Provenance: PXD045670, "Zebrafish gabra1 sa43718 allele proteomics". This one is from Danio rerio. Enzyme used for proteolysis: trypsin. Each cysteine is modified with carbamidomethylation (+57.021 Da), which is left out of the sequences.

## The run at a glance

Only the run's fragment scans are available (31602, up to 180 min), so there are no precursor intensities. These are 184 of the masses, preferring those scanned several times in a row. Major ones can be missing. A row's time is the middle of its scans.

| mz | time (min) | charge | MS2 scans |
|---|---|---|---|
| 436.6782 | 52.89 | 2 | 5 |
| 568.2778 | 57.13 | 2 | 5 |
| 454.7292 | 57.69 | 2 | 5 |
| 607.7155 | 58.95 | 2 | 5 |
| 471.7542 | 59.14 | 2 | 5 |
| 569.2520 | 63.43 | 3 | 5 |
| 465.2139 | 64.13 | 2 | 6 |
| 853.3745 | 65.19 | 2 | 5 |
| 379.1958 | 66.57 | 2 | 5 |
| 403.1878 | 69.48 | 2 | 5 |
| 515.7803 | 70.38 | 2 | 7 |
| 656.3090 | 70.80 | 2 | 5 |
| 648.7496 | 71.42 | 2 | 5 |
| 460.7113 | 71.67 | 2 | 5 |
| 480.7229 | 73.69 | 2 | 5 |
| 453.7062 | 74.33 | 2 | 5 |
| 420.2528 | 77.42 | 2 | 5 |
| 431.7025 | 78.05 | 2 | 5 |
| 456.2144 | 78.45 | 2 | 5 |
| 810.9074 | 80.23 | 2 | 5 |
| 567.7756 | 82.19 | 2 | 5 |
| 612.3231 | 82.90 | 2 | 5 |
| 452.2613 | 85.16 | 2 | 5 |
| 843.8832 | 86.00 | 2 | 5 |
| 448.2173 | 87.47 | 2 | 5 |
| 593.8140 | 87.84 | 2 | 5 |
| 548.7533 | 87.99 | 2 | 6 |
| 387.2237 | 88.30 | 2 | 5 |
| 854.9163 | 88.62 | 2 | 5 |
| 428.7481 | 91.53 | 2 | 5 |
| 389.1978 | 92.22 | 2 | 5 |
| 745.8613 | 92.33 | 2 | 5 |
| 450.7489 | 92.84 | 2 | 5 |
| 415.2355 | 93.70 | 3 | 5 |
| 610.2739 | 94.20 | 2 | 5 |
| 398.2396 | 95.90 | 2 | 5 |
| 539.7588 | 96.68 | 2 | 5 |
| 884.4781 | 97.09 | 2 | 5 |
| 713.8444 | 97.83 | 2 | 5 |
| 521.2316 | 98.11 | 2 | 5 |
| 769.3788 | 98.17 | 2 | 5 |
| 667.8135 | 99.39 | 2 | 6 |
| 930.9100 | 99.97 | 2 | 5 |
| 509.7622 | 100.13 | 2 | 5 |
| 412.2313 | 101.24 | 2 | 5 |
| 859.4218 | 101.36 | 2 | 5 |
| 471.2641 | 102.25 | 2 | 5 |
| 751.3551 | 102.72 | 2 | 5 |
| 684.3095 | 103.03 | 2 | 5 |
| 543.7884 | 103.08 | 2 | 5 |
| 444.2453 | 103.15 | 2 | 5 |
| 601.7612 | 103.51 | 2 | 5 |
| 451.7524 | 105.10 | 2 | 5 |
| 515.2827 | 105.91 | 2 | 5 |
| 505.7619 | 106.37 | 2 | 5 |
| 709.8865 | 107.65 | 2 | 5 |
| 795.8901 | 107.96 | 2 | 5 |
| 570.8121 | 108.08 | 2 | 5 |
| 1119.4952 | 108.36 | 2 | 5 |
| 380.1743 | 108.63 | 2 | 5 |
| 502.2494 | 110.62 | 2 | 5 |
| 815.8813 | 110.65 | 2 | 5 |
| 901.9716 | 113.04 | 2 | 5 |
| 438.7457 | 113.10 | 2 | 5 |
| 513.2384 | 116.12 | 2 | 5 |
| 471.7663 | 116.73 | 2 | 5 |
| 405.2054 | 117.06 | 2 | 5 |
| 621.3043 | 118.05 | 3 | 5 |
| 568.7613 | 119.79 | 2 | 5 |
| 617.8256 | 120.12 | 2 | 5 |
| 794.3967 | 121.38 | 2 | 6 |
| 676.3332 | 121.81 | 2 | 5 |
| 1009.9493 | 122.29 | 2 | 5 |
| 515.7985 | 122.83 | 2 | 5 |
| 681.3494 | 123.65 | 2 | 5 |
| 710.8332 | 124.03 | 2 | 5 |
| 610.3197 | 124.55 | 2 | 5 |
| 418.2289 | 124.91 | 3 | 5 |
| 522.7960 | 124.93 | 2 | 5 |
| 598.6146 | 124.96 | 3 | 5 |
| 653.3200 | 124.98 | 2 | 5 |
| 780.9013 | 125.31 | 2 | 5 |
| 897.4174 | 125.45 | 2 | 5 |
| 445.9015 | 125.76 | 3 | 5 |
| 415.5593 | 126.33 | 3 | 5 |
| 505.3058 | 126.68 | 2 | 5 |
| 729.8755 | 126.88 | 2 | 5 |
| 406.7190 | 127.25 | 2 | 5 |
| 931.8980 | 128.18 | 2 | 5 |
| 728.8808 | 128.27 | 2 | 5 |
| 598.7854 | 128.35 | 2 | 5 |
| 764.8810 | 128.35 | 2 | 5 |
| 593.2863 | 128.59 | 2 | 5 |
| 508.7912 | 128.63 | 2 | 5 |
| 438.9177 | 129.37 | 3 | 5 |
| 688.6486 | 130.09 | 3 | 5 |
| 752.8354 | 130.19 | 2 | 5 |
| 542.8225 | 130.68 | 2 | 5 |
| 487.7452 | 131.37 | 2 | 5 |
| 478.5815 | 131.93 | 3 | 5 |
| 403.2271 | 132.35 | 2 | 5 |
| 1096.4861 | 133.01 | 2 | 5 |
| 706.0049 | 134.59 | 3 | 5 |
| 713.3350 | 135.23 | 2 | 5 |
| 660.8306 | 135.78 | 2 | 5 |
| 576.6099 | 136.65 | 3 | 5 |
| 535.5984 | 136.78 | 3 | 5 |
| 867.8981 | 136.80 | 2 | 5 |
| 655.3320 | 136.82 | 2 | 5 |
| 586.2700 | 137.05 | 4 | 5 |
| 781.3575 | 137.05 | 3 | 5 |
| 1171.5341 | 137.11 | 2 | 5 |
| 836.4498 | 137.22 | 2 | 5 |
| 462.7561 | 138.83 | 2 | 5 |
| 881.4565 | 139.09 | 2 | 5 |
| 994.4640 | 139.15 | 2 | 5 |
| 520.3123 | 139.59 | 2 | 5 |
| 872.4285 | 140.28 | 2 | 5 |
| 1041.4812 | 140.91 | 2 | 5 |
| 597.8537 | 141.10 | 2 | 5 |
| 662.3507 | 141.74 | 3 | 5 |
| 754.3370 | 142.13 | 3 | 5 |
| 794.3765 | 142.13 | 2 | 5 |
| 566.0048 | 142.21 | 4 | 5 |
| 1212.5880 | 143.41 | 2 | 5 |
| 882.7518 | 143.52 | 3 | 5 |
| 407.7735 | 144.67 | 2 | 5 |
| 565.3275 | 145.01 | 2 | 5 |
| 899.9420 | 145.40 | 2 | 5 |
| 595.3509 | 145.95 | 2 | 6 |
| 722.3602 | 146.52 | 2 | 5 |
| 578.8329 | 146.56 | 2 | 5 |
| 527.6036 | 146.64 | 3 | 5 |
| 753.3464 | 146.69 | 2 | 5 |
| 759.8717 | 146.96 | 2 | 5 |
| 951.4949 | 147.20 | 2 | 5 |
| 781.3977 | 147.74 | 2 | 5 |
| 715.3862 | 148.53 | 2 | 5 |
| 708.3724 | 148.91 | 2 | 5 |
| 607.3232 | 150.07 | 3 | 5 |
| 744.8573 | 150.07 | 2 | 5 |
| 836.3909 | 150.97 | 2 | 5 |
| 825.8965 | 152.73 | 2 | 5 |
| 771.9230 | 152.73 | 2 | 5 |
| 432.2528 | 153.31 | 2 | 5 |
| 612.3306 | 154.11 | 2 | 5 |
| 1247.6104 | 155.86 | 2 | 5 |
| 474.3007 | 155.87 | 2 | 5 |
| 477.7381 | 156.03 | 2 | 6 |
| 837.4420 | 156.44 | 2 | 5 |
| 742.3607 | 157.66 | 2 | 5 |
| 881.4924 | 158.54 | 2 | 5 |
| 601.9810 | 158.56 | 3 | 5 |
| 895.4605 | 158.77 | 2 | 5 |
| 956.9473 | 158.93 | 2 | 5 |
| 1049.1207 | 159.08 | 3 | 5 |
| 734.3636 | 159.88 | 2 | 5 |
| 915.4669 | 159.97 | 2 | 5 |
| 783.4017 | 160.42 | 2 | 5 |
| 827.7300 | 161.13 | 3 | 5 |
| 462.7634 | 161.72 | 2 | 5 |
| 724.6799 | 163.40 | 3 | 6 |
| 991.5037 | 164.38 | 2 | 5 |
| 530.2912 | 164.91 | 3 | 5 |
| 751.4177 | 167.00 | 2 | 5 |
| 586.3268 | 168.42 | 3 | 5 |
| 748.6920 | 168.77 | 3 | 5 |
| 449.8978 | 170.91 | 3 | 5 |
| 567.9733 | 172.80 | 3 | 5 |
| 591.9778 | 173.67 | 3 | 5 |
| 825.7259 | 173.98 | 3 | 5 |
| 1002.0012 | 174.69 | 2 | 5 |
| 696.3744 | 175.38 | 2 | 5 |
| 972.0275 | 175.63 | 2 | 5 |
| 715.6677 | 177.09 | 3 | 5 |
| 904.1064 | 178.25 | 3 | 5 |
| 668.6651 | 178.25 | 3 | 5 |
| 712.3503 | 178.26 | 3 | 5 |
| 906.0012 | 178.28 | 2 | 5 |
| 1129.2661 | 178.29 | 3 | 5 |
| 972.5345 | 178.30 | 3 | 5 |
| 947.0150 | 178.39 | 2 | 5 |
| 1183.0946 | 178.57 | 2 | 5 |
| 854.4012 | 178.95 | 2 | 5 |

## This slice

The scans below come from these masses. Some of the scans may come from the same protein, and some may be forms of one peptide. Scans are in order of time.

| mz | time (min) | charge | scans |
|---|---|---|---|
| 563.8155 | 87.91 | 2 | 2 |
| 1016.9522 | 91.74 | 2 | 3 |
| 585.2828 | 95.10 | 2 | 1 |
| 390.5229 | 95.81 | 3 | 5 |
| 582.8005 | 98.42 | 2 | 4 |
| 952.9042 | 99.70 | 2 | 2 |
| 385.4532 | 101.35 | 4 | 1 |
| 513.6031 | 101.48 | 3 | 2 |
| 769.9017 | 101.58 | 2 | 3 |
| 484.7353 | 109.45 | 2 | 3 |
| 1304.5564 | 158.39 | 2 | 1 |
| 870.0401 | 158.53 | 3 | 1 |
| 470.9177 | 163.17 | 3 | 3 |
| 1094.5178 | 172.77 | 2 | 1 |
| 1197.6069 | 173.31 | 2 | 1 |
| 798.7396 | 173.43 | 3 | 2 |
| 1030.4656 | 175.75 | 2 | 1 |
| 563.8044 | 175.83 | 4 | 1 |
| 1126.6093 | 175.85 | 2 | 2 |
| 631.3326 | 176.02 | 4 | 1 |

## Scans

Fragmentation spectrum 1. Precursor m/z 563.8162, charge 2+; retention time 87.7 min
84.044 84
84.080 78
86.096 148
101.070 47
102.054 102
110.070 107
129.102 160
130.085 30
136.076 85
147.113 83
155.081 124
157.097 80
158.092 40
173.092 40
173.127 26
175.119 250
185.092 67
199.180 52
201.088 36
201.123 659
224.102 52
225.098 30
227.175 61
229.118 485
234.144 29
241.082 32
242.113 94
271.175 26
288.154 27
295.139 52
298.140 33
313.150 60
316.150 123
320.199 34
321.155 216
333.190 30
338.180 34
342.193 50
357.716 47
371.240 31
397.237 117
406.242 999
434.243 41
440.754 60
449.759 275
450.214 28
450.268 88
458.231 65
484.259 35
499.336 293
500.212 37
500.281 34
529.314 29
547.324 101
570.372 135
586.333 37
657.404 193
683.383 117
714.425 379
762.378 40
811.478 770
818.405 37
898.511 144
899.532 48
Plausible peptides:
  DLSPGSAPVRK	near certain, 99%
Source protein: Embryonic alpha globin e1 (hbae1.1, Q7ZT21)
Labelled peaks: {"y1": 147.113, "y4": 499.336, "y5": 570.372, "y6": 657.404, "y7": 714.425, "y7 2+": 357.716, "y8": 811.478, "y8 2+": 406.242, "y9": 898.511, "y9 2+": 449.759, "b2": 229.118, "b3": 316.150, "y1-H2O": 129.102, "y1-NH3": 130.085, "y6-H2O 2+": 320.199, "y8-H2O 2+": 397.237, "y9-H2O 2+": 440.754, "b3-H2O": 298.140, "a2": 201.123, "a3": 288.154, "int. PG": 155.081, "int. SP-CO": 157.097, "int. SP": 185.092, "int. SPG-H2O": 224.102, "int. SPG": 242.113, "int. PGSA": 313.150, "K-NH3 immonium": 84.080, "L/I immonium": 86.096}

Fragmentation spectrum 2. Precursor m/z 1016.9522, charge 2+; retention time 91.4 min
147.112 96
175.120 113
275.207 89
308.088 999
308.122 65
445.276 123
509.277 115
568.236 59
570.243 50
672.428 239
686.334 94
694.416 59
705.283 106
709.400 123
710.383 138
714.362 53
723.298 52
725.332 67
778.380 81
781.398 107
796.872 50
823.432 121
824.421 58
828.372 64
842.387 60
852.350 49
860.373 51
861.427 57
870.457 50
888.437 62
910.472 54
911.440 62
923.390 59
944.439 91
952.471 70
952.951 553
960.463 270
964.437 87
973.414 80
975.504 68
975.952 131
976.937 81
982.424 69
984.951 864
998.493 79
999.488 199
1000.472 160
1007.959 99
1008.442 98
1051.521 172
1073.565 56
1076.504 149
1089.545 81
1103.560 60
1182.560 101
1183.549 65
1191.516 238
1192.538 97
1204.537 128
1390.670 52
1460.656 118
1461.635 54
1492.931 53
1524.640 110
Plausible peptides:
  LAEQAERYDDM[Oxidation]ADSM[Oxidation]KK	very likely, 90%
Source protein: 14-3-3 protein zeta/delta (ywhaz, B8JLJ3)
Labelled peaks: {"y1": 147.112, "y2": 275.207, "y4": 509.277, "y7": 842.387, "y14 2+": 860.373, "b9": 1076.504, "b10": 1191.516, "b13": 1524.640, "y4-CH4SO": 445.276, "y7-CH4SO": 778.380, "y14-CH4SO 2+": 828.372, "b7-NH3": 781.398, "b8-NH3": 944.439, "p-CH4SO 2+": 984.951, "p-H2O 2+": 1007.959, "p-NH3 2+": 1008.442}

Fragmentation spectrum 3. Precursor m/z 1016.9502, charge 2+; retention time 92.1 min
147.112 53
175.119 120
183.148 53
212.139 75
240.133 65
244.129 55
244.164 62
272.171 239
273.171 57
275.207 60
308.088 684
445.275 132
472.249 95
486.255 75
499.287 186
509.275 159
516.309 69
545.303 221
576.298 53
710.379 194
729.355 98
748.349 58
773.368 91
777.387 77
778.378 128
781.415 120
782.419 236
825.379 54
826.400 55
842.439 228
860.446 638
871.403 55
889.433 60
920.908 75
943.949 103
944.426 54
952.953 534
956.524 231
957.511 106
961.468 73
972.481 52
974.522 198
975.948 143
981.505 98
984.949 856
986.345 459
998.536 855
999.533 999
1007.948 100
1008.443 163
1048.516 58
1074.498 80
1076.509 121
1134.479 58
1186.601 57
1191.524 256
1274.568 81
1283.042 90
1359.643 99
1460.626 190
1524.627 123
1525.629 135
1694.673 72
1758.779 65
The same precursor as scan 2. Recurring here: that scan's b10, b13, y1, y2 and y4.
Plausible peptides:
  LAEQAERYDDM[Oxidation]ADSM[Oxidation]KK	very likely, 90%
Source protein: 14-3-3 protein zeta/delta (ywhaz, B8JLJ3)
Labelled peaks: {"y1": 147.112, "y2": 275.207, "y4": 509.275, "b8": 961.468, "b10": 1191.524, "b13": 1524.627, "y4-CH4SO": 445.275, "y7-CH4SO": 778.378, "b11-CH4SO": 1274.568, "b13-CH4SO": 1460.626, "p-CH4SO 2+": 984.949, "p-H2O 2+": 1007.948, "p-NH3 2+": 1008.443, "b13 isotope": 1525.629}

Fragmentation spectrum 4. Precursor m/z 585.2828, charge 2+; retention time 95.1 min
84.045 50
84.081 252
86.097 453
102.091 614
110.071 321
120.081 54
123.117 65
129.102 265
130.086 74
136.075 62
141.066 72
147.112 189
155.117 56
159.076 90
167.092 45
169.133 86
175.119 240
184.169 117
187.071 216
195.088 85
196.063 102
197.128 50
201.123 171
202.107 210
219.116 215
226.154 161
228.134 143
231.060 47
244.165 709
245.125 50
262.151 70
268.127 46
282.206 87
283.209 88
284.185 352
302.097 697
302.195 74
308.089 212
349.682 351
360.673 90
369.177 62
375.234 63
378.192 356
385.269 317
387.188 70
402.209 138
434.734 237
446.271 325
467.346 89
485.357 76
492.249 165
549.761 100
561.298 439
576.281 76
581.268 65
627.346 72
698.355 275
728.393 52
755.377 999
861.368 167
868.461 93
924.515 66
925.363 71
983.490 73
Plausible peptides:
  ADDIGHDALSR	near certain, 99%
Source protein: Embryonic alpha globin e1 (hbae1.1, Q7ZT21)
Labelled peaks: {"y1": 175.119, "y2": 262.151, "y3": 375.234, "y4": 446.271, "y5": 561.298, "y6": 698.355, "y6 2+": 349.682, "y7": 755.377, "y7 2+": 378.192, "y8": 868.461, "y8 2+": 434.734, "y9": 983.490, "y9 2+": 492.249, "y10 2+": 549.761, "b2": 187.071, "b3": 302.097, "y2-NH3": 245.125, "a2": 159.076, "int. GH-CO": 167.092, "int. GH": 195.088, "int. LS": 201.123, "int. DD": 231.060, "int. DALS": 387.188, "L/I immonium": 86.097, "H immonium": 110.071}

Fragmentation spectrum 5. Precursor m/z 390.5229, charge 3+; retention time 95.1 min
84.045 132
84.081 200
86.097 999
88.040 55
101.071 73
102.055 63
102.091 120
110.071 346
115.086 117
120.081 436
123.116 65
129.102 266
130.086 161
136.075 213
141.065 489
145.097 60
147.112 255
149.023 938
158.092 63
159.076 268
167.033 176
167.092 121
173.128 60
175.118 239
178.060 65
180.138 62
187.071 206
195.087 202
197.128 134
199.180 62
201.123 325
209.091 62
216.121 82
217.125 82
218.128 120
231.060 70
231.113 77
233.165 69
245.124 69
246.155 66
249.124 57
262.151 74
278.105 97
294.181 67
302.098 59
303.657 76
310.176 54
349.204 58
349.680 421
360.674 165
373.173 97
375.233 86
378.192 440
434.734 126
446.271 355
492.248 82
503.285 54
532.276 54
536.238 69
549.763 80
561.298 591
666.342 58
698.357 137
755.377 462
The same neutral mass as scan 4, at another charge and at about the same time. Recurring here: that scan's y5, y6, y6 2+, y7, y7 2+, y8 2+, y9 2+ and y10 2+.
Plausible peptides:
  ADDIGHDALSR	near certain, 99%
Source protein: Embryonic alpha globin e1 (hbae1.1, Q7ZT21)
Labelled peaks: {"y1": 175.118, "y2": 262.151, "y3": 375.233, "y4": 446.271, "y5": 561.298, "y6": 698.357, "y6 2+": 349.680, "y7": 755.377, "y7 2+": 378.192, "y8 2+": 434.734, "y9 2+": 492.248, "y10 2+": 549.763, "b2": 187.071, "b3": 302.098, "y1-NH3": 158.092, "y2-NH3": 245.124, "a2": 159.076, "int. GH-CO": 167.092, "int. LS-CO": 173.128, "int. GH": 195.087, "int. LS": 201.123, "int. DD": 231.060, "L/I immonium": 86.097, "D immonium": 88.040, "H immonium": 110.071}

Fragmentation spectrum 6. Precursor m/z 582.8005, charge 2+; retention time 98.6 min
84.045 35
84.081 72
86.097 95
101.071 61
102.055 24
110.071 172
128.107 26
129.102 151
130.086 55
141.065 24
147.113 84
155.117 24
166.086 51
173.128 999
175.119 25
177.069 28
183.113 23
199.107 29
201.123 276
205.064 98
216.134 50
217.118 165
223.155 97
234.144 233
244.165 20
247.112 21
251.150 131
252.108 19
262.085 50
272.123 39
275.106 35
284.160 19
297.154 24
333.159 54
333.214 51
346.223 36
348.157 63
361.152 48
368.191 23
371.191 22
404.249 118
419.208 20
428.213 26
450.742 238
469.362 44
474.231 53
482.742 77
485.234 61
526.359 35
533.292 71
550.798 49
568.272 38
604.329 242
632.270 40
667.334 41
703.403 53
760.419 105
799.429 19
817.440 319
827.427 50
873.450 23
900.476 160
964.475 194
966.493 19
Plausible peptides:
  TVM[Oxidation]GGVAEAVSK	near certain, 99%
Source protein: Embryonic alpha globin e1 (hbae1.1, Q7ZT21)
Labelled peaks: {"y1": 147.113, "y2": 234.144, "y3": 333.214, "y4": 404.249, "y5": 533.292, "y6": 604.329, "y7": 703.403, "y8": 760.419, "y9": 817.440, "y10": 964.475, "y10 2+": 482.742, "b2": 201.123, "b3": 348.157, "y1-H2O": 129.102, "y1-NH3": 130.086, "y2-H2O": 216.134, "y2-NH3": 217.118, "y9-H2O": 799.429, "y10-CH4SO": 900.476, "y10-CH4SO 2+": 450.742, "y10-NH3 2+": 474.231, "b2-H2O": 183.113, "b3-CH4SO": 284.160, "a2": 173.128, "p-CH4SO 2+": 550.798, "int. M[Oxidation]G-CO": 177.069, "int. M[Oxidation]G": 205.064, "int. VM[Oxidation]": 247.112, "int. M[Oxidation]GG": 262.085, "int. AEA": 272.123, "int. VM[Oxidation]GG": 361.152, "int. VAEA": 371.191, "E-H2O immonium": 84.045, "K-NH3 immonium": 84.081, "E immonium": 102.055}

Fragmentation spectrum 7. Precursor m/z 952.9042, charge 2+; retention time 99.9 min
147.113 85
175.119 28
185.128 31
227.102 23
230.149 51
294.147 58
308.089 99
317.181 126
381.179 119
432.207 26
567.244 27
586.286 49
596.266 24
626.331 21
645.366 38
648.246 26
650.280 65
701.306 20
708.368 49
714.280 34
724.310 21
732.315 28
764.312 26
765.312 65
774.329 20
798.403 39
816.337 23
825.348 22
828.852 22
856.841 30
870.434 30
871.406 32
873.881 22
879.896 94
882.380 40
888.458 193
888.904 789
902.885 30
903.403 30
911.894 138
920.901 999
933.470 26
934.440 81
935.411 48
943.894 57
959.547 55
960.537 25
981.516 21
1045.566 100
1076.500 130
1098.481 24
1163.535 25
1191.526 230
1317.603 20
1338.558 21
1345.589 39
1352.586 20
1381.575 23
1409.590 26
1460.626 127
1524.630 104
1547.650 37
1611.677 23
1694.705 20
Relative to scan 3, the neutral mass is about 128.09 Da lighter. Recurring here: scan 3's b10, b13 and y1. Moved by the same mass: scan 3's y4 to 381.179 (y3 here).
Plausible peptides:
  LAEQAERYDDM[Oxidation]ADSM[Oxidation]K	near certain, 99%
Source protein: 14-3-3 protein zeta/delta (ywhaz, B8JLJ3)
Labelled peaks: {"y1": 147.113, "y2": 294.147, "y3": 381.179, "y5": 567.244, "y6": 714.280, "b2": 185.128, "b7": 798.403, "b9": 1076.500, "b10": 1191.526, "b10 2+": 596.266, "b11": 1338.558, "b12": 1409.590, "b13": 1524.630, "y2-CH4SO": 230.149, "y3-CH4SO": 317.181, "y4-CH4SO": 432.207, "y6-CH4SO": 650.280, "y7-CH4SO": 765.312, "b13-CH4SO": 1460.626, "b14-CH4SO": 1547.650, "a10": 1163.535, "p-CH4SO 2+": 920.901, "p-H2O 2+": 943.894}

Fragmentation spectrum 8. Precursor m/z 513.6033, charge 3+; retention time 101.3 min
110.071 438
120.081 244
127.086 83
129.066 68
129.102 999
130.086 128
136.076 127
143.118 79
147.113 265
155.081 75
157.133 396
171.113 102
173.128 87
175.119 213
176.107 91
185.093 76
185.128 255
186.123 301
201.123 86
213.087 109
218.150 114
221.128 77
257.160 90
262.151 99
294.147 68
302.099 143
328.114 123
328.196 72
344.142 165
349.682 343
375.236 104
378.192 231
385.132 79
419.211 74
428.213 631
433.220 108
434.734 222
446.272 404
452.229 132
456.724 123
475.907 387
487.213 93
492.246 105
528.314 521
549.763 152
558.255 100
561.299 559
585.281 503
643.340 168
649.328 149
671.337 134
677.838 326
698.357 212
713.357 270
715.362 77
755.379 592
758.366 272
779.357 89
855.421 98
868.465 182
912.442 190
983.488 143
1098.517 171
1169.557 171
Relative to scan 4, this peptide measures about 369.24 Da heavier. Recurring here: that scan's y6 2+, y7, y7 2+, y8, y8 2+, y9, y9 2+ and y10 2+. Moved by the same mass: that scan's b3 to 671.337 (b7 here).
Plausible peptides:
  IAGKADDIGHDALSR	near certain, 99%
Source protein: Embryonic alpha globin e1 (hbae1.1, Q7ZT21)
Labelled peaks: {"y1": 175.119, "y2": 262.151, "y3": 375.236, "y4": 446.272, "y5": 561.299, "y6": 698.357, "y6 2+": 349.682, "y7": 755.379, "y7 2+": 378.192, "y8": 868.465, "y8 2+": 434.734, "y9": 983.488, "y9 2+": 492.246, "y10": 1098.517, "y10 2+": 549.763, "y11": 1169.557, "y11 2+": 585.281, "y12 2+": 649.328, "y12 3+": 433.220, "y13 2+": 677.838, "y13 3+": 452.229, "y14 2+": 713.357, "y14 3+": 475.907, "b2": 185.128, "b7": 671.337, "a2": 157.133, "int. AG": 129.066, "int. LS-CO": 173.128, "int. GK": 186.123, "int. LS": 201.123, "int. AGK": 257.160, "int. ADD": 302.099, "int. AGKA": 328.196, "int. DDI": 344.142, "H immonium": 110.071}
Looks chimeric with: LGPDDPNVAK (2+, m/z 513.27): y1 147.113, b2 171.113, y2 218.150, y5 528.314, y6 643.340, y7 758.366, y8 855.421, y9 912.442

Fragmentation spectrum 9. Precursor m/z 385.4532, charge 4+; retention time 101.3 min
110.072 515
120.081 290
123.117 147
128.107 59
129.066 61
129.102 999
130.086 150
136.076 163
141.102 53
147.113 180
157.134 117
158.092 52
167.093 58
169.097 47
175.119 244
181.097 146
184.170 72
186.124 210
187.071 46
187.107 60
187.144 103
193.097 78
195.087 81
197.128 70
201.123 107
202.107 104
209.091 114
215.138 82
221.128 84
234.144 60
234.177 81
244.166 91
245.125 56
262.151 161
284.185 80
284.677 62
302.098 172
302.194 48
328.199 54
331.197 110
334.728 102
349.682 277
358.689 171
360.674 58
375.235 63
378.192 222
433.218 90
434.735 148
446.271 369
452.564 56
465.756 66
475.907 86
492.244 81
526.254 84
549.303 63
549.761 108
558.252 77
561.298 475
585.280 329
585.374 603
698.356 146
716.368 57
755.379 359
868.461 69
Same neutral mass as scan 8, at another charge and at about the same time. Shared peaks include that scan's y7 2+, y8, y8 2+, y9 2+, y10 2+, y11 2+, y12 3+ and y14 3+.
Plausible peptides:
  IAGKADDIGHDALSR	near certain, 99%
Source protein: Embryonic alpha globin e1 (hbae1.1, Q7ZT21)
Labelled peaks: {"y1": 175.119, "y2": 262.151, "y3": 375.235, "y4": 446.271, "y5": 561.298, "y6": 698.356, "y6 2+": 349.682, "y7": 755.379, "y7 2+": 378.192, "y8": 868.461, "y8 2+": 434.735, "y9 2+": 492.244, "y10 2+": 549.761, "y11 2+": 585.280, "y12 3+": 433.218, "y14 3+": 475.907, "y1-NH3": 158.092, "y2-NH3": 245.125, "a2": 157.134, "int. AG": 129.066, "int. GH-CO": 167.093, "int. GK": 186.124, "int. AD": 187.071, "int. GH": 195.087, "int. LS": 201.123, "int. ADD": 302.098, "int. AGKA": 328.199, "H immonium": 110.072}

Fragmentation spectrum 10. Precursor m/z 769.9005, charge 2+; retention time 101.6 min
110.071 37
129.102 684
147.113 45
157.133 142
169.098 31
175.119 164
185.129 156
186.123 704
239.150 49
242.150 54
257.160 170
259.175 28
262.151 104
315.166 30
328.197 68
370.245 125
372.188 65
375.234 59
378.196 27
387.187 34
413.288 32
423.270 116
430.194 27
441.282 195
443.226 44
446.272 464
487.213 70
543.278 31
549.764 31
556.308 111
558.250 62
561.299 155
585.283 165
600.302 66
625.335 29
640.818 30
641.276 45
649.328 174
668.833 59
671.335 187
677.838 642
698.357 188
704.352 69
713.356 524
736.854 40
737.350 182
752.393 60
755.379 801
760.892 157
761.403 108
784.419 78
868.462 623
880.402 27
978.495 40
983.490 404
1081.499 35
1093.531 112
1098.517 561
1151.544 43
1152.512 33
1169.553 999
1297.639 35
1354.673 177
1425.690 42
Same neutral mass as scan 8, in a different charge state and at about the same time. The peaks in common include that scan's y9, y10, y10 2+, y11, y11 2+, y12 2+, y13 2+ and y14 2+.
Plausible peptides:
  IAGKADDIGHDALSR	near certain, 99%
Source protein: Embryonic alpha globin e1 (hbae1.1, Q7ZT21)
Labelled peaks: {"y1": 175.119, "y2": 262.151, "y3": 375.234, "y4": 446.272, "y5": 561.299, "y6": 698.357, "y7": 755.379, "y7 2+": 378.196, "y8": 868.462, "y9": 983.490, "y10": 1098.517, "y10 2+": 549.764, "y11": 1169.553, "y11 2+": 585.283, "y12": 1297.639, "y12 2+": 649.328, "y13": 1354.673, "y13 2+": 677.838, "y14 2+": 713.356, "b2": 185.129, "b3": 242.150, "b4": 370.245, "b5": 441.282, "b6": 556.308, "b7": 671.335, "b8": 784.419, "b10": 978.495, "b11": 1093.531, "y10-NH3": 1081.499, "y11-H2O": 1151.544, "y12-NH3 2+": 640.818, "y13-H2O 2+": 668.833, "y14-H2O 2+": 704.352, "b5-H2O": 423.270, "a2": 157.133, "a5": 413.288, "p-H2O 2+": 760.892, "int. GK": 186.123, "int. AGK": 257.160, "int. KAD": 315.166, "int. AGKA": 328.197, "int. GKAD": 372.188, "int. DALS": 387.187, "int. KADD": 430.194, "H immonium": 110.071}

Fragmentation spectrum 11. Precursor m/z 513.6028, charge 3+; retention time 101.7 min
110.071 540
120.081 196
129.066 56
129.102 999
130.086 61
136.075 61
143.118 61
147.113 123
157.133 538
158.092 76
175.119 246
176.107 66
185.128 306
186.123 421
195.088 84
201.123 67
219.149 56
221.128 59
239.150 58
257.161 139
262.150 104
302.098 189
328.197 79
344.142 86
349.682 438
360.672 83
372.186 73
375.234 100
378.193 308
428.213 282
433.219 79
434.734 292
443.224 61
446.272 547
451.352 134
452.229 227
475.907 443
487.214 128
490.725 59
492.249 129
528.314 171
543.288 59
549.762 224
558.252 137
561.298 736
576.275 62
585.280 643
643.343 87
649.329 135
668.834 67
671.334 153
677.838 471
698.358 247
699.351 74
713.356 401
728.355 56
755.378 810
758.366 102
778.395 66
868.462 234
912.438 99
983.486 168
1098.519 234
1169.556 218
The same neutral mass as scan 10, in a different charge state and at about the same time. Shared peaks include scan 10's y9, y10, y10 2+, y11, y11 2+, y12 2+, y13 2+ and y14 2+.
Plausible peptides:
  IAGKADDIGHDALSR	near certain, 99%
Source protein: Embryonic alpha globin e1 (hbae1.1, Q7ZT21)
Labelled peaks: {"y1": 175.119, "y2": 262.150, "y3": 375.234, "y4": 446.272, "y5": 561.298, "y6": 698.358, "y6 2+": 349.682, "y7": 755.378, "y7 2+": 378.193, "y8": 868.462, "y8 2+": 434.734, "y9": 983.486, "y9 2+": 492.249, "y10": 1098.519, "y10 2+": 549.762, "y11": 1169.556, "y11 2+": 585.280, "y12 2+": 649.329, "y12 3+": 433.219, "y13 2+": 677.838, "y13 3+": 452.229, "y14 2+": 713.356, "y14 3+": 475.907, "b2": 185.128, "b7": 671.334, "y1-NH3": 158.092, "y5-H2O": 543.288, "y11-H2O 2+": 576.275, "y13-H2O 2+": 668.834, "a2": 157.133, "a7": 643.343, "int. AG": 129.066, "int. GK": 186.123, "int. GH": 195.088, "int. LS": 201.123, "int. AGK": 257.161, "int. ADD": 302.098, "int. AGKA": 328.197, "int. GKAD": 372.186, "H immonium": 110.071}

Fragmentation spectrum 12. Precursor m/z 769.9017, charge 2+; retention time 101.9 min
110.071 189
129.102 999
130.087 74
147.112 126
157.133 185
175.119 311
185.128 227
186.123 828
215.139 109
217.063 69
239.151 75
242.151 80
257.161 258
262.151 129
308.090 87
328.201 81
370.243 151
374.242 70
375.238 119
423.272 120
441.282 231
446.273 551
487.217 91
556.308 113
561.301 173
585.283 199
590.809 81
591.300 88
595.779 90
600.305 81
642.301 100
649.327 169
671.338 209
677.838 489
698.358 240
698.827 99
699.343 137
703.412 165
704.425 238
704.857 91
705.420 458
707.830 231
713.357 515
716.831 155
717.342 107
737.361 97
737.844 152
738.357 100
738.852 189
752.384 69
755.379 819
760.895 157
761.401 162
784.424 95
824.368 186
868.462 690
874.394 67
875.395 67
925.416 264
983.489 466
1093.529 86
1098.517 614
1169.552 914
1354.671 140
The same neutral mass as scan 8, in a different charge state. Shared peaks include that scan's y8, y9, y10, y11, y11 2+, y12 2+, y13 2+ and y14 2+.
Plausible peptides:
  IAGKADDIGHDALSR	near certain, 99%
Source protein: Embryonic alpha globin e1 (hbae1.1, Q7ZT21)
Labelled peaks: {"y1": 175.119, "y2": 262.151, "y3": 375.238, "y4": 446.273, "y5": 561.301, "y6": 698.358, "y7": 755.379, "y8": 868.462, "y9": 983.489, "y10": 1098.517, "y11": 1169.552, "y11 2+": 585.283, "y12 2+": 649.327, "y13": 1354.671, "y13 2+": 677.838, "y14 2+": 713.357, "b2": 185.128, "b3": 242.151, "b4": 370.243, "b5": 441.282, "b6": 556.308, "b7": 671.338, "b8": 784.424, "b11": 1093.529, "y7-NH3": 738.357, "b5-H2O": 423.272, "a2": 157.133, "p-H2O 2+": 760.895, "int. GK": 186.123, "int. AGK": 257.161, "int. AGKA": 328.201, "H immonium": 110.071, "p-H2O 2+ isotope": 761.401}

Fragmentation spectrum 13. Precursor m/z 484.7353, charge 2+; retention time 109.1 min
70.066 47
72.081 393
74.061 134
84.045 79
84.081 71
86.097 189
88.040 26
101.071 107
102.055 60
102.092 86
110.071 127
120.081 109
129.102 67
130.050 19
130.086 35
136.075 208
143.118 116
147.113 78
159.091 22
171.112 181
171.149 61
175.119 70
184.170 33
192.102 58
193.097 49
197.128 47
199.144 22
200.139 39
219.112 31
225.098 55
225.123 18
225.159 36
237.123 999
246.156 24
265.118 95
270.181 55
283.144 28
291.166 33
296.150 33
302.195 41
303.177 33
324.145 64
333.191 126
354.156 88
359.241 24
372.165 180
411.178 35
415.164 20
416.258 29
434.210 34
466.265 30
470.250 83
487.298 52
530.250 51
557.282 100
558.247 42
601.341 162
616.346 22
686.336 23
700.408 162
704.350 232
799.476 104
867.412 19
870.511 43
Plausible peptides:
  TYFSHWK	near certain, 99%
Source protein: Embryonic alpha globin e1 (hbae1.1, Q7ZT21)
Labelled peaks: {"y1": 147.113, "y2": 333.191, "y3": 470.250, "y4": 557.282, "y5": 704.350, "y6": 867.412, "y6 2+": 434.210, "b2": 265.118, "y1-H2O": 129.102, "y1-NH3": 130.086, "y5-H2O": 686.336, "a1": 74.061, "a2": 237.123, "int. SH": 225.098, "int. HW-CO": 296.150, "int. HW": 324.145, "int. FSH-H2O": 354.156, "int. FSH": 372.165, "int. SHW": 411.178, "int. FSHW": 558.247, "K-NH3 immonium": 84.081, "H immonium": 110.071, "F immonium": 120.081, "Y immonium": 136.075, "W immonium": 159.091}

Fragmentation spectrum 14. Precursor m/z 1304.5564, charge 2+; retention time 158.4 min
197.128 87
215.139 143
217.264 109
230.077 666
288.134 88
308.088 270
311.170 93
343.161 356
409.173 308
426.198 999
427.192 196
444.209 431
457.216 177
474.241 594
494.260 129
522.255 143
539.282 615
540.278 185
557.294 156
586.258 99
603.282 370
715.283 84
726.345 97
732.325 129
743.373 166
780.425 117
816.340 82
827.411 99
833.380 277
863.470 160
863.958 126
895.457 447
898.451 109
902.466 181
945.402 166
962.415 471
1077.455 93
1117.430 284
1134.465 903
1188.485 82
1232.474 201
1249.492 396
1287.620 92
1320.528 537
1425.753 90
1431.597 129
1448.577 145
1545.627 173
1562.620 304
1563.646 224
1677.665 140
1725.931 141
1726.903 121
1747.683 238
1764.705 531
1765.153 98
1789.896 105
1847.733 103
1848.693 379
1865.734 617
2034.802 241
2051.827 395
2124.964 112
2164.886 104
Plausible peptides:
  DNLTLWTSDNQADGDETEEGRQN	near certain, 99%
Source protein: 14-3-3 protein zeta/delta (ywhaz, B8JLJ3)
Labelled peaks: {"y4": 474.241, "y5": 603.282, "y6": 732.325, "y7": 833.380, "y8": 962.415, "y9": 1077.455, "y10": 1134.465, "y11": 1249.492, "y12": 1320.528, "y13": 1448.577, "y14": 1562.620, "y15": 1677.665, "y16": 1764.705, "y17": 1865.734, "y18": 2051.827, "y19": 2164.886, "b2": 230.077, "b3": 343.161, "b4": 444.209, "b5": 557.294, "b6": 743.373, "y4-NH3": 457.216, "y5-NH3": 586.258, "y7-NH3": 816.340, "y8-NH3": 945.402, "y10-NH3": 1117.430, "y11-NH3": 1232.474, "y16-NH3": 1747.683, "y17-H2O": 1847.733, "y17-NH3": 1848.693, "y18-NH3": 2034.802, "b4-H2O": 426.198, "b5-H2O": 539.282, "b6-NH3": 726.345, "int. LT-H2O": 197.128, "int. LT": 215.139, "int. WT": 288.134}

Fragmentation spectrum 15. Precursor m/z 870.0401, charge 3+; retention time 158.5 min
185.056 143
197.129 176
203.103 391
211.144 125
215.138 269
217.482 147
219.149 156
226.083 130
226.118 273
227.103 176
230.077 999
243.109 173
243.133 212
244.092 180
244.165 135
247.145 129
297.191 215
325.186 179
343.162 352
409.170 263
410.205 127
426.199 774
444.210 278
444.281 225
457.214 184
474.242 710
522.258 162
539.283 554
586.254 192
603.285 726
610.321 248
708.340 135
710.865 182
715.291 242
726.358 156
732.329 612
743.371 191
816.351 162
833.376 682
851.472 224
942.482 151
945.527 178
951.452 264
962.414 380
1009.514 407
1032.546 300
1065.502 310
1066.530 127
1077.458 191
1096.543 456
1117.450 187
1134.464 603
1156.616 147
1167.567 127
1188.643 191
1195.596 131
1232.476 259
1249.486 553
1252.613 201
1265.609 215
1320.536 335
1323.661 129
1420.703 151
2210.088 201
Same neutral mass as scan 14, at another charge and at about the same time. The peaks in common include scan 14's y5, y6, y7, y8, y9, y10, y11 and y12.
Plausible peptides:
  DNLTLWTSDNQADGDETEEGRQN	near certain, 99%
Source protein: 14-3-3 protein zeta/delta (ywhaz, B8JLJ3)
Labelled peaks: {"y4": 474.242, "y5": 603.285, "y6": 732.329, "y7": 833.376, "y8": 962.414, "y9": 1077.458, "y10": 1134.464, "y11": 1249.486, "y12": 1320.536, "b2": 230.077, "b3": 343.162, "b4": 444.210, "b6": 743.371, "y2-H2O": 243.109, "y2-NH3": 244.092, "y4-NH3": 457.214, "y5-NH3": 586.254, "y6-NH3": 715.291, "y7-NH3": 816.351, "y10-NH3": 1117.450, "y11-NH3": 1232.476, "b4-H2O": 426.199, "b5-H2O": 539.283, "b6-NH3": 726.358, "int. LT-H2O": 197.129, "int. LT": 215.138}

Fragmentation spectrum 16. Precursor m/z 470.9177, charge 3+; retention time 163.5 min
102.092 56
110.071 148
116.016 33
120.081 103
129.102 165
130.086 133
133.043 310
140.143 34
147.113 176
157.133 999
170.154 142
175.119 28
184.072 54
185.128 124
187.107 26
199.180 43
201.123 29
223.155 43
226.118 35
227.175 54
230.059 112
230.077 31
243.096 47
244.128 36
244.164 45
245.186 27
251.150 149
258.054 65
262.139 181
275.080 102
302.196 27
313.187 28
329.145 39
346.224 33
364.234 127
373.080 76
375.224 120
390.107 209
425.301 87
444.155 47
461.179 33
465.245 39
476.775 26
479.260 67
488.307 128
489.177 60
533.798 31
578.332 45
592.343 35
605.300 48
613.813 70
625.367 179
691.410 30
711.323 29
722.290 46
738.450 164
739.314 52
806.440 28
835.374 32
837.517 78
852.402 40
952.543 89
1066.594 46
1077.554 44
Plausible peptides:
  AICNDVLHLLDK	near certain, 99%
Source protein: 14-3-3 protein zeta/delta (ywhaz, B8JLJ3)
Labelled peaks: {"y1": 147.113, "y2": 262.139, "y3": 375.224, "y4": 488.307, "y5": 625.367, "y5 2+": 313.187, "y6": 738.450, "y7": 837.517, "y8": 952.543, "y8 2+": 476.775, "y9": 1066.594, "y9 2+": 533.798, "y10 2+": 613.813, "b2": 185.128, "y1-H2O": 129.102, "y1-NH3": 130.086, "y2-H2O": 244.128, "y10-NH3 2+": 605.300, "a2": 157.133, "p-NH3 3+": 465.245, "int. LL-CO": 199.180, "int. LH-CO": 223.155, "int. LL": 227.175, "int. ND": 230.077, "int. LH": 251.150, "int. CN": 275.080, "int. NDV": 329.145, "int. LHL": 364.234, "int. CND": 390.107, "int. HLLD": 479.260, "int. CNDV": 489.177, "H immonium": 110.071, "C(cam) immonium": 133.043}

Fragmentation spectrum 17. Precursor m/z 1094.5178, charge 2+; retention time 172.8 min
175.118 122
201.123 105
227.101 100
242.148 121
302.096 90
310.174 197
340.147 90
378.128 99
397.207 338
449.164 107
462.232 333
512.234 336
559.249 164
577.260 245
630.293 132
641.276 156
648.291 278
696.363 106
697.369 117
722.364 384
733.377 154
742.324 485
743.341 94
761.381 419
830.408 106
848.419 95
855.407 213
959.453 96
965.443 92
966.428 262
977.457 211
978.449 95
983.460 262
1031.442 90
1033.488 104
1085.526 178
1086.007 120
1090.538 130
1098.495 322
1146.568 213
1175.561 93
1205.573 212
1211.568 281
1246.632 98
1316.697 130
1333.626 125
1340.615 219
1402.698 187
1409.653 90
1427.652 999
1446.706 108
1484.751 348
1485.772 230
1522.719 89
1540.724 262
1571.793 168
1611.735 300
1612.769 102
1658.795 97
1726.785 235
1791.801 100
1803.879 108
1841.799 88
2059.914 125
Plausible peptides:
  KAFDDAISELDQLTEDSYK	near certain, 99%
Source protein: 14-3-3 protein zeta/delta (ywhaz, B8JLJ3)
Labelled peaks: {"y2": 310.174, "y3": 397.207, "y4": 512.234, "y5": 641.276, "y6": 742.324, "y7": 855.407, "y8": 983.460, "y9": 1098.495, "y10": 1211.568, "y11": 1340.615, "y12": 1427.652, "y13": 1540.724, "y15": 1726.785, "y16": 1841.799, "y18": 2059.914, "b4": 462.232, "b5": 577.260, "b6": 648.291, "b7": 761.381, "b8": 848.419, "b9": 977.457, "b10": 1090.538, "b11": 1205.573, "b12": 1333.626, "b13": 1446.706, "b16": 1791.801, "y8-H2O": 965.443, "y8-NH3": 966.428, "y12-H2O": 1409.653, "y13-H2O": 1522.719, "b5-H2O": 559.249, "b6-H2O": 630.293, "b8-H2O": 830.408, "b9-H2O": 959.453, "b15-H2O": 1658.795, "p-H2O 2+": 1085.526, "p-NH3 2+": 1086.007, "int. IS": 201.123, "int. QL": 242.148, "int. DDA": 302.096, "int. FDD": 378.128, "int. AFDD": 449.164}

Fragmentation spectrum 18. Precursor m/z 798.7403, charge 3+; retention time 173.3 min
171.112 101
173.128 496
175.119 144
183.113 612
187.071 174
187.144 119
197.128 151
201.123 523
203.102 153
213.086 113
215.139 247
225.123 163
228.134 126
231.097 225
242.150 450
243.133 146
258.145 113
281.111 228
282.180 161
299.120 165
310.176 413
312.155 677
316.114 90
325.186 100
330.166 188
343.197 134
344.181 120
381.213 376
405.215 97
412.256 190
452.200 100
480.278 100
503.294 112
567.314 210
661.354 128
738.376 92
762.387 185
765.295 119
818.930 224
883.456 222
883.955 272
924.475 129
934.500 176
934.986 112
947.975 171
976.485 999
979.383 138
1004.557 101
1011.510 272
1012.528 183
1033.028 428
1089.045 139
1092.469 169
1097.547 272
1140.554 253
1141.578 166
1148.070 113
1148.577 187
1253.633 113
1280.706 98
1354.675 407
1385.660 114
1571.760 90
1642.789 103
Plausible peptides:
  VTELGEELSDEERNLLSVAYK	near certain, 99%
Source protein: 14-3-3 protein zeta/delta (ywhaz, B8JLJ3)
Labelled peaks: {"y2": 310.176, "y3": 381.213, "y4": 480.278, "y5": 567.314, "y11 2+": 661.354, "y13 2+": 762.387, "y14 2+": 818.930, "y15 2+": 883.456, "y16 2+": 947.975, "y17 2+": 976.485, "y18 2+": 1033.028, "y19 2+": 1097.547, "y20 2+": 1148.070, "b2": 201.123, "b3": 330.166, "b2-H2O": 183.113, "b3-H2O": 312.155, "a2": 173.128, "int. LG": 171.112, "int. GE": 187.071, "int. TE-CO": 203.102, "int. TE-H2O": 213.086, "int. EL-CO": 215.139, "int. EL-H2O": 225.123, "int. NL": 228.134, "int. TE": 231.097, "int. EL": 243.133, "int. SVA": 258.145, "int. GEE": 316.114, "int. TEL": 344.181, "y15 2+ isotope": 883.955, "y20 2+ isotope": 1148.577}

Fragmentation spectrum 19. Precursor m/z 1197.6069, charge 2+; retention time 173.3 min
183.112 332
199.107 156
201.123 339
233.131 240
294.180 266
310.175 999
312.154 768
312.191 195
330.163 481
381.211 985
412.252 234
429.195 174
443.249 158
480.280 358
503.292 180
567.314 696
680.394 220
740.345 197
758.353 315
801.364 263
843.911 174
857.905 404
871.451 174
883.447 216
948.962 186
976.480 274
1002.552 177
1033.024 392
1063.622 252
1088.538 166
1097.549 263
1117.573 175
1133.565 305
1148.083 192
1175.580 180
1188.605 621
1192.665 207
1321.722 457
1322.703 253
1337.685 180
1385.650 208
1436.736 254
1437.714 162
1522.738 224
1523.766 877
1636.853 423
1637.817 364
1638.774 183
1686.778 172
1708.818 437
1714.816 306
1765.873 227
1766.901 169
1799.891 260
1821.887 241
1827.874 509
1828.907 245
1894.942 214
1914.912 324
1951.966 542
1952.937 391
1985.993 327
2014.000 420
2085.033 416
The same neutral mass as scan 18, in a different charge state and at about the same time. The peaks in common include that scan's y3, y4, y5, y15 2+, y17 2+, y18 2+, y19 2+ and y20 2+.
Plausible peptides:
  VTELGEELSDEERNLLSVAYK	near certain, 99%
Source protein: 14-3-3 protein zeta/delta (ywhaz, B8JLJ3)
Labelled peaks: {"y2": 310.175, "y3": 381.211, "y4": 480.280, "y5": 567.314, "y6": 680.394, "y9": 1063.622, "y10": 1192.665, "y11": 1321.722, "y12": 1436.736, "y13": 1523.766, "y14": 1636.853, "y15": 1765.873, "y15 2+": 883.447, "y16": 1894.942, "y17": 1951.966, "y17 2+": 976.480, "y18 2+": 1033.024, "y19 2+": 1097.549, "y20 2+": 1148.083, "b2": 201.123, "b3": 330.163, "b4": 443.249, "b7": 758.353, "b8": 871.451, "b14 2+": 801.364, "b15": 1714.816, "b15 2+": 857.905, "b16": 1827.874, "b17": 1914.912, "b18": 2014.000, "b19": 2085.033, "y19-H2O 2+": 1088.538, "b2-H2O": 183.112, "b3-H2O": 312.154, "b7-H2O": 740.345, "b17-H2O 2+": 948.962, "a16": 1799.891, "a18": 1985.993, "p-H2O 2+": 1188.605, "int. ELGE": 429.195}

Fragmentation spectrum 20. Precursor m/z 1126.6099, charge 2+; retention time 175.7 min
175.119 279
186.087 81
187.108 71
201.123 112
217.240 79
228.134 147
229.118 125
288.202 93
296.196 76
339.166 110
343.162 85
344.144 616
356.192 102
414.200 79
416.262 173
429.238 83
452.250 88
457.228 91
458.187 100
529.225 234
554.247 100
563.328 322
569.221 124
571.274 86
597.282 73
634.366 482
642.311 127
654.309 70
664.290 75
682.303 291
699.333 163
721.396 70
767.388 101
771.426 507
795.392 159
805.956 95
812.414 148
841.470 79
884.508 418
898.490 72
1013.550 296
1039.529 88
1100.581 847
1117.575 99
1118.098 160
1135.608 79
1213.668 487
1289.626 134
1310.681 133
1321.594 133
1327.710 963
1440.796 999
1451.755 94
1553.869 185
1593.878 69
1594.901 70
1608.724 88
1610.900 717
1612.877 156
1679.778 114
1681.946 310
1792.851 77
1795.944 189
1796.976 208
Plausible peptides:
  IDDLNAGLLNLSELHAFQLR	near certain, 99%
Source protein: Embryonic alpha globin e1 (hbae1.1, Q7ZT21)
Labelled peaks: {"y1": 175.119, "y2": 288.202, "y3": 416.262, "y4": 563.328, "y5": 634.366, "y6": 771.426, "y7": 884.508, "y8": 1013.550, "y9": 1100.581, "y10": 1213.668, "y11": 1327.710, "y12": 1440.796, "y13": 1553.869, "y14": 1610.900, "y14 2+": 805.956, "y15": 1681.946, "y15 2+": 841.470, "y16 2+": 898.490, "b2": 229.118, "b3": 344.144, "b4": 457.228, "b5": 571.274, "b6": 642.311, "b7": 699.333, "b8": 812.414, "b10": 1039.529, "y11-NH3": 1310.681, "y14-NH3": 1593.878, "b5-NH3": 554.247, "b7-NH3": 682.303, "b8-NH3": 795.392, "b11-NH3": 1135.608, "a2": 201.123, "p-NH3 2+": 1118.098, "int. NA": 186.087, "int. LN": 228.134, "int. DLN": 343.162, "int. LNAG": 356.192, "int. DLNA": 414.200, "int. DDLN": 458.187}

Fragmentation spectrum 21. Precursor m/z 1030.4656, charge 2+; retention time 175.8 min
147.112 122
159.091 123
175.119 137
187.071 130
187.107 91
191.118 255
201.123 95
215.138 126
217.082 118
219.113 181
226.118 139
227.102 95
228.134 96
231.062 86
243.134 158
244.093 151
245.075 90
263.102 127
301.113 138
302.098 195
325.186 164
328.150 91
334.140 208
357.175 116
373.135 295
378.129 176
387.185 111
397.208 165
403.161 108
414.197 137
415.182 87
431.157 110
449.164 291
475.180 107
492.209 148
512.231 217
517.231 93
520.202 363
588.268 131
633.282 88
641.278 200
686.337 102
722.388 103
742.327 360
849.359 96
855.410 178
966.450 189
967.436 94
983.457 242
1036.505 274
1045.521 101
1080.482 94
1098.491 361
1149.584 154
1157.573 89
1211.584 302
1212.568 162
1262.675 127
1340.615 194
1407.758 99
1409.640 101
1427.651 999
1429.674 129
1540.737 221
Relative to scan 17, this peptide measures about 128.10 Da lighter. Recurring here: scan 17's y6, y7, y8, y9, y10, y11, y12 and y13. Moved by the same mass: scan 17's b5 to 449.164 (b4 here), b7 to 633.282 (b6 here), b9 to 849.359 (b8 here).
Plausible peptides:
  AFDDAISELDQLTEDSYK	very likely, 90%
Source protein: 14-3-3 protein zeta/delta (ywhaz, B8JLJ3)
Labelled peaks: {"y1": 147.112, "y3": 397.208, "y4": 512.231, "y5": 641.278, "y6": 742.327, "y7": 855.410, "y8": 983.457, "y9": 1098.491, "y10": 1211.584, "y11": 1340.615, "y12": 1427.651, "y13": 1540.737, "b2": 219.113, "b3": 334.140, "b4": 449.164, "b5": 520.202, "b6": 633.282, "b8": 849.359, "y8-NH3": 966.450, "y9-H2O": 1080.482, "y12-H2O": 1409.640, "b4-H2O": 431.157, "a2": 191.118, "a5": 492.209, "int. DA": 187.071, "int. IS": 201.123, "int. LT": 215.138, "int. SE": 217.082, "int. DD": 231.062, "int. EL": 243.134, "int. DQ": 244.093, "int. ED": 245.075, "int. FD": 263.102, "int. DDA": 302.098, "int. LDQ": 357.175, "int. FDD": 378.129, "int. DAIS": 387.185, "int. DDAI": 415.182}

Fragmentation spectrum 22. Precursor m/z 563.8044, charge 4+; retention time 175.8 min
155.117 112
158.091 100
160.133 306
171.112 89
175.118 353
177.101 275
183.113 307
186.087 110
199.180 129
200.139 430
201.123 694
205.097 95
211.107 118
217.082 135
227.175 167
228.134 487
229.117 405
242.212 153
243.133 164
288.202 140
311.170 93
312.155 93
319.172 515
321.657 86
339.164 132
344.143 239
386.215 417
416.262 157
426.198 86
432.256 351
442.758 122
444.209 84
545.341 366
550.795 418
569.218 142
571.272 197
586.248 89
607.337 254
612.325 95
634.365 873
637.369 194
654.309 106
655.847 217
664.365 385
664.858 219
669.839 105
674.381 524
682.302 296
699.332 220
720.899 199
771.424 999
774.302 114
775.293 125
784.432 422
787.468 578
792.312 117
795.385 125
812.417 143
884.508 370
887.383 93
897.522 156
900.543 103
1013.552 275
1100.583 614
The same neutral mass as scan 20, at another charge and at about the same time. Shared peaks include that scan's y1, y2, y3, y5, y6, y7, y8 and y9.
Plausible peptides:
  IDDLNAGLLNLSELHAFQLR	near certain, 99%
Source protein: Embryonic alpha globin e1 (hbae1.1, Q7ZT21)
Labelled peaks: {"y1": 175.118, "y2": 288.202, "y3": 416.262, "y5": 634.365, "y6": 771.424, "y6 2+": 386.215, "y7": 884.508, "y7 2+": 442.758, "y8": 1013.552, "y9": 1100.583, "y9 2+": 550.795, "y10 2+": 607.337, "y11 2+": 664.365, "y12 2+": 720.899, "b2": 229.117, "b3": 344.143, "b5": 571.272, "b7": 699.332, "b8": 812.417, "y1-NH3": 158.091, "y11-NH3 2+": 655.847, "b2-H2O": 211.107, "b7-NH3": 682.302, "b8-NH3": 795.385, "a2": 201.123, "int. GL": 171.112, "int. NA": 186.087, "int. LL-CO": 199.180, "int. LN-CO": 200.139, "int. SE": 217.082, "int. LL": 227.175, "int. LN": 228.134, "int. EL": 243.133, "int. NLSE": 444.209}
Looks chimeric with: GFGTDENAIIELLGSR (3+, m/z 564.62): b2 205.097, y3 319.172, y4 432.256, y5 545.341, y6 674.381, y7 787.468, b8 792.312

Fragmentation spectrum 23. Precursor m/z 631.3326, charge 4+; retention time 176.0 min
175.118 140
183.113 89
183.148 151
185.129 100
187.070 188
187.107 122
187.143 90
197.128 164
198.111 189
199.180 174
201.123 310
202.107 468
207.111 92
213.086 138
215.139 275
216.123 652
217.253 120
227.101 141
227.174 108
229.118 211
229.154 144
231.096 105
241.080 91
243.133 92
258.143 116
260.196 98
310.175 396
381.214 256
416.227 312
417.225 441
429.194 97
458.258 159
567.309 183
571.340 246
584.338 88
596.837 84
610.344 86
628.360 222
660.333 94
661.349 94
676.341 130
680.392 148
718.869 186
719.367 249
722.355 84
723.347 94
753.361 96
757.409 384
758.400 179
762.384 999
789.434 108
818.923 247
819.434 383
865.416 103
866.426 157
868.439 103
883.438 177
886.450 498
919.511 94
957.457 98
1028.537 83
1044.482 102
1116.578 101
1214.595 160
Compared with scan 19, the neutral mass is about 128.10 Da heavier. Shared peaks include scan 19's y2, y3, y5, y6 and y15 2+. Shifted by that mass, divided by the ion's charge: that scan's b3 to 458.258 (b4 here), b4 to 571.340 (b5 here), b7 to 886.450 (b8 here), b14 2+ to 865.416 (b15 2+ here).
Plausible peptides:
  KVTELGEELSDEERNLLSVAYK	near certain, 99%
Source protein: 14-3-3 protein zeta/delta (ywhaz, B8JLJ3)
Labelled peaks: {"y2": 310.175, "y3": 381.214, "y5": 567.309, "y6": 680.392, "y10 2+": 596.837, "y11 2+": 661.349, "y12 2+": 718.869, "y13 2+": 762.384, "y14 2+": 818.923, "y15 2+": 883.438, "b4": 458.258, "b5": 571.340, "b6": 628.360, "b7": 757.409, "b8": 886.450, "b15 2+": 865.416, "b6-H2O": 610.344, "b8-H2O": 868.439, "int. SVA": 258.143, "int. ELGE": 429.194, "y12 2+ isotope": 719.367}

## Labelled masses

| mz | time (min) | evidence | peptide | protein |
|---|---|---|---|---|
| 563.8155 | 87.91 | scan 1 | DLSPGSAPVRK | hbae1.1 |
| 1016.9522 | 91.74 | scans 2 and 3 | LAEQAERYDDM[Oxidation]ADSM[Oxidation]KK | ywhaz |
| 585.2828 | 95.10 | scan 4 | ADDIGHDALSR | hbae1.1 |
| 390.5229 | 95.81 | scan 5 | ADDIGHDALSR | hbae1.1 |
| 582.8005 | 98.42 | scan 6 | TVM[Oxidation]GGVAEAVSK | hbae1.1 |
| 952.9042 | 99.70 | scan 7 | LAEQAERYDDM[Oxidation]ADSM[Oxidation]K | ywhaz |
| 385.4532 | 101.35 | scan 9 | IAGKADDIGHDALSR | hbae1.1 |
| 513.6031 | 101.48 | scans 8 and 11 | IAGKADDIGHDALSR | hbae1.1 |
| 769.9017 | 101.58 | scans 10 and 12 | IAGKADDIGHDALSR | hbae1.1 |
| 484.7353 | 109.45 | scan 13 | TYFSHWK | hbae1.1 |
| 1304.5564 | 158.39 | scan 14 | DNLTLWTSDNQADGDETEEGRQN | ywhaz |
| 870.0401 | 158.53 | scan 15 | DNLTLWTSDNQADGDETEEGRQN | ywhaz |
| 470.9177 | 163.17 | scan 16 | AICNDVLHLLDK | ywhaz |
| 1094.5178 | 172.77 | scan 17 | KAFDDAISELDQLTEDSYK | ywhaz |
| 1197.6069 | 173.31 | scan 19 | VTELGEELSDEERNLLSVAYK | ywhaz |
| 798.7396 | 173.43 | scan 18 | VTELGEELSDEERNLLSVAYK | ywhaz |
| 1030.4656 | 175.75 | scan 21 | AFDDAISELDQLTEDSYK | ywhaz |
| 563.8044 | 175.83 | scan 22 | IDDLNAGLLNLSELHAFQLR | hbae1.1 |
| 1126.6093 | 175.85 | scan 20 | IDDLNAGLLNLSELHAFQLR | hbae1.1 |
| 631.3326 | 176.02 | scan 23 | KVTELGEELSDEERNLLSVAYK | ywhaz |

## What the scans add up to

- Scans 1, 4, 5, 6, 8, 9, 10, 11, 12, 13, 20 and 22: 6 peptides of Embryonic alpha globin e1 (hbae1.1, Q7ZT21). These scans cover residues 18-32, 42-59 and 63-94 of its 143 residues.
- Scans 2, 3, 7, 14, 15, 16, 17, 18, 19, 21 and 23: 8 peptides of 14-3-3 protein zeta/delta (ywhaz, B8JLJ3). These scans cover residues 12-49, 91-102, 193-211 and 222-244 of its 244 residues.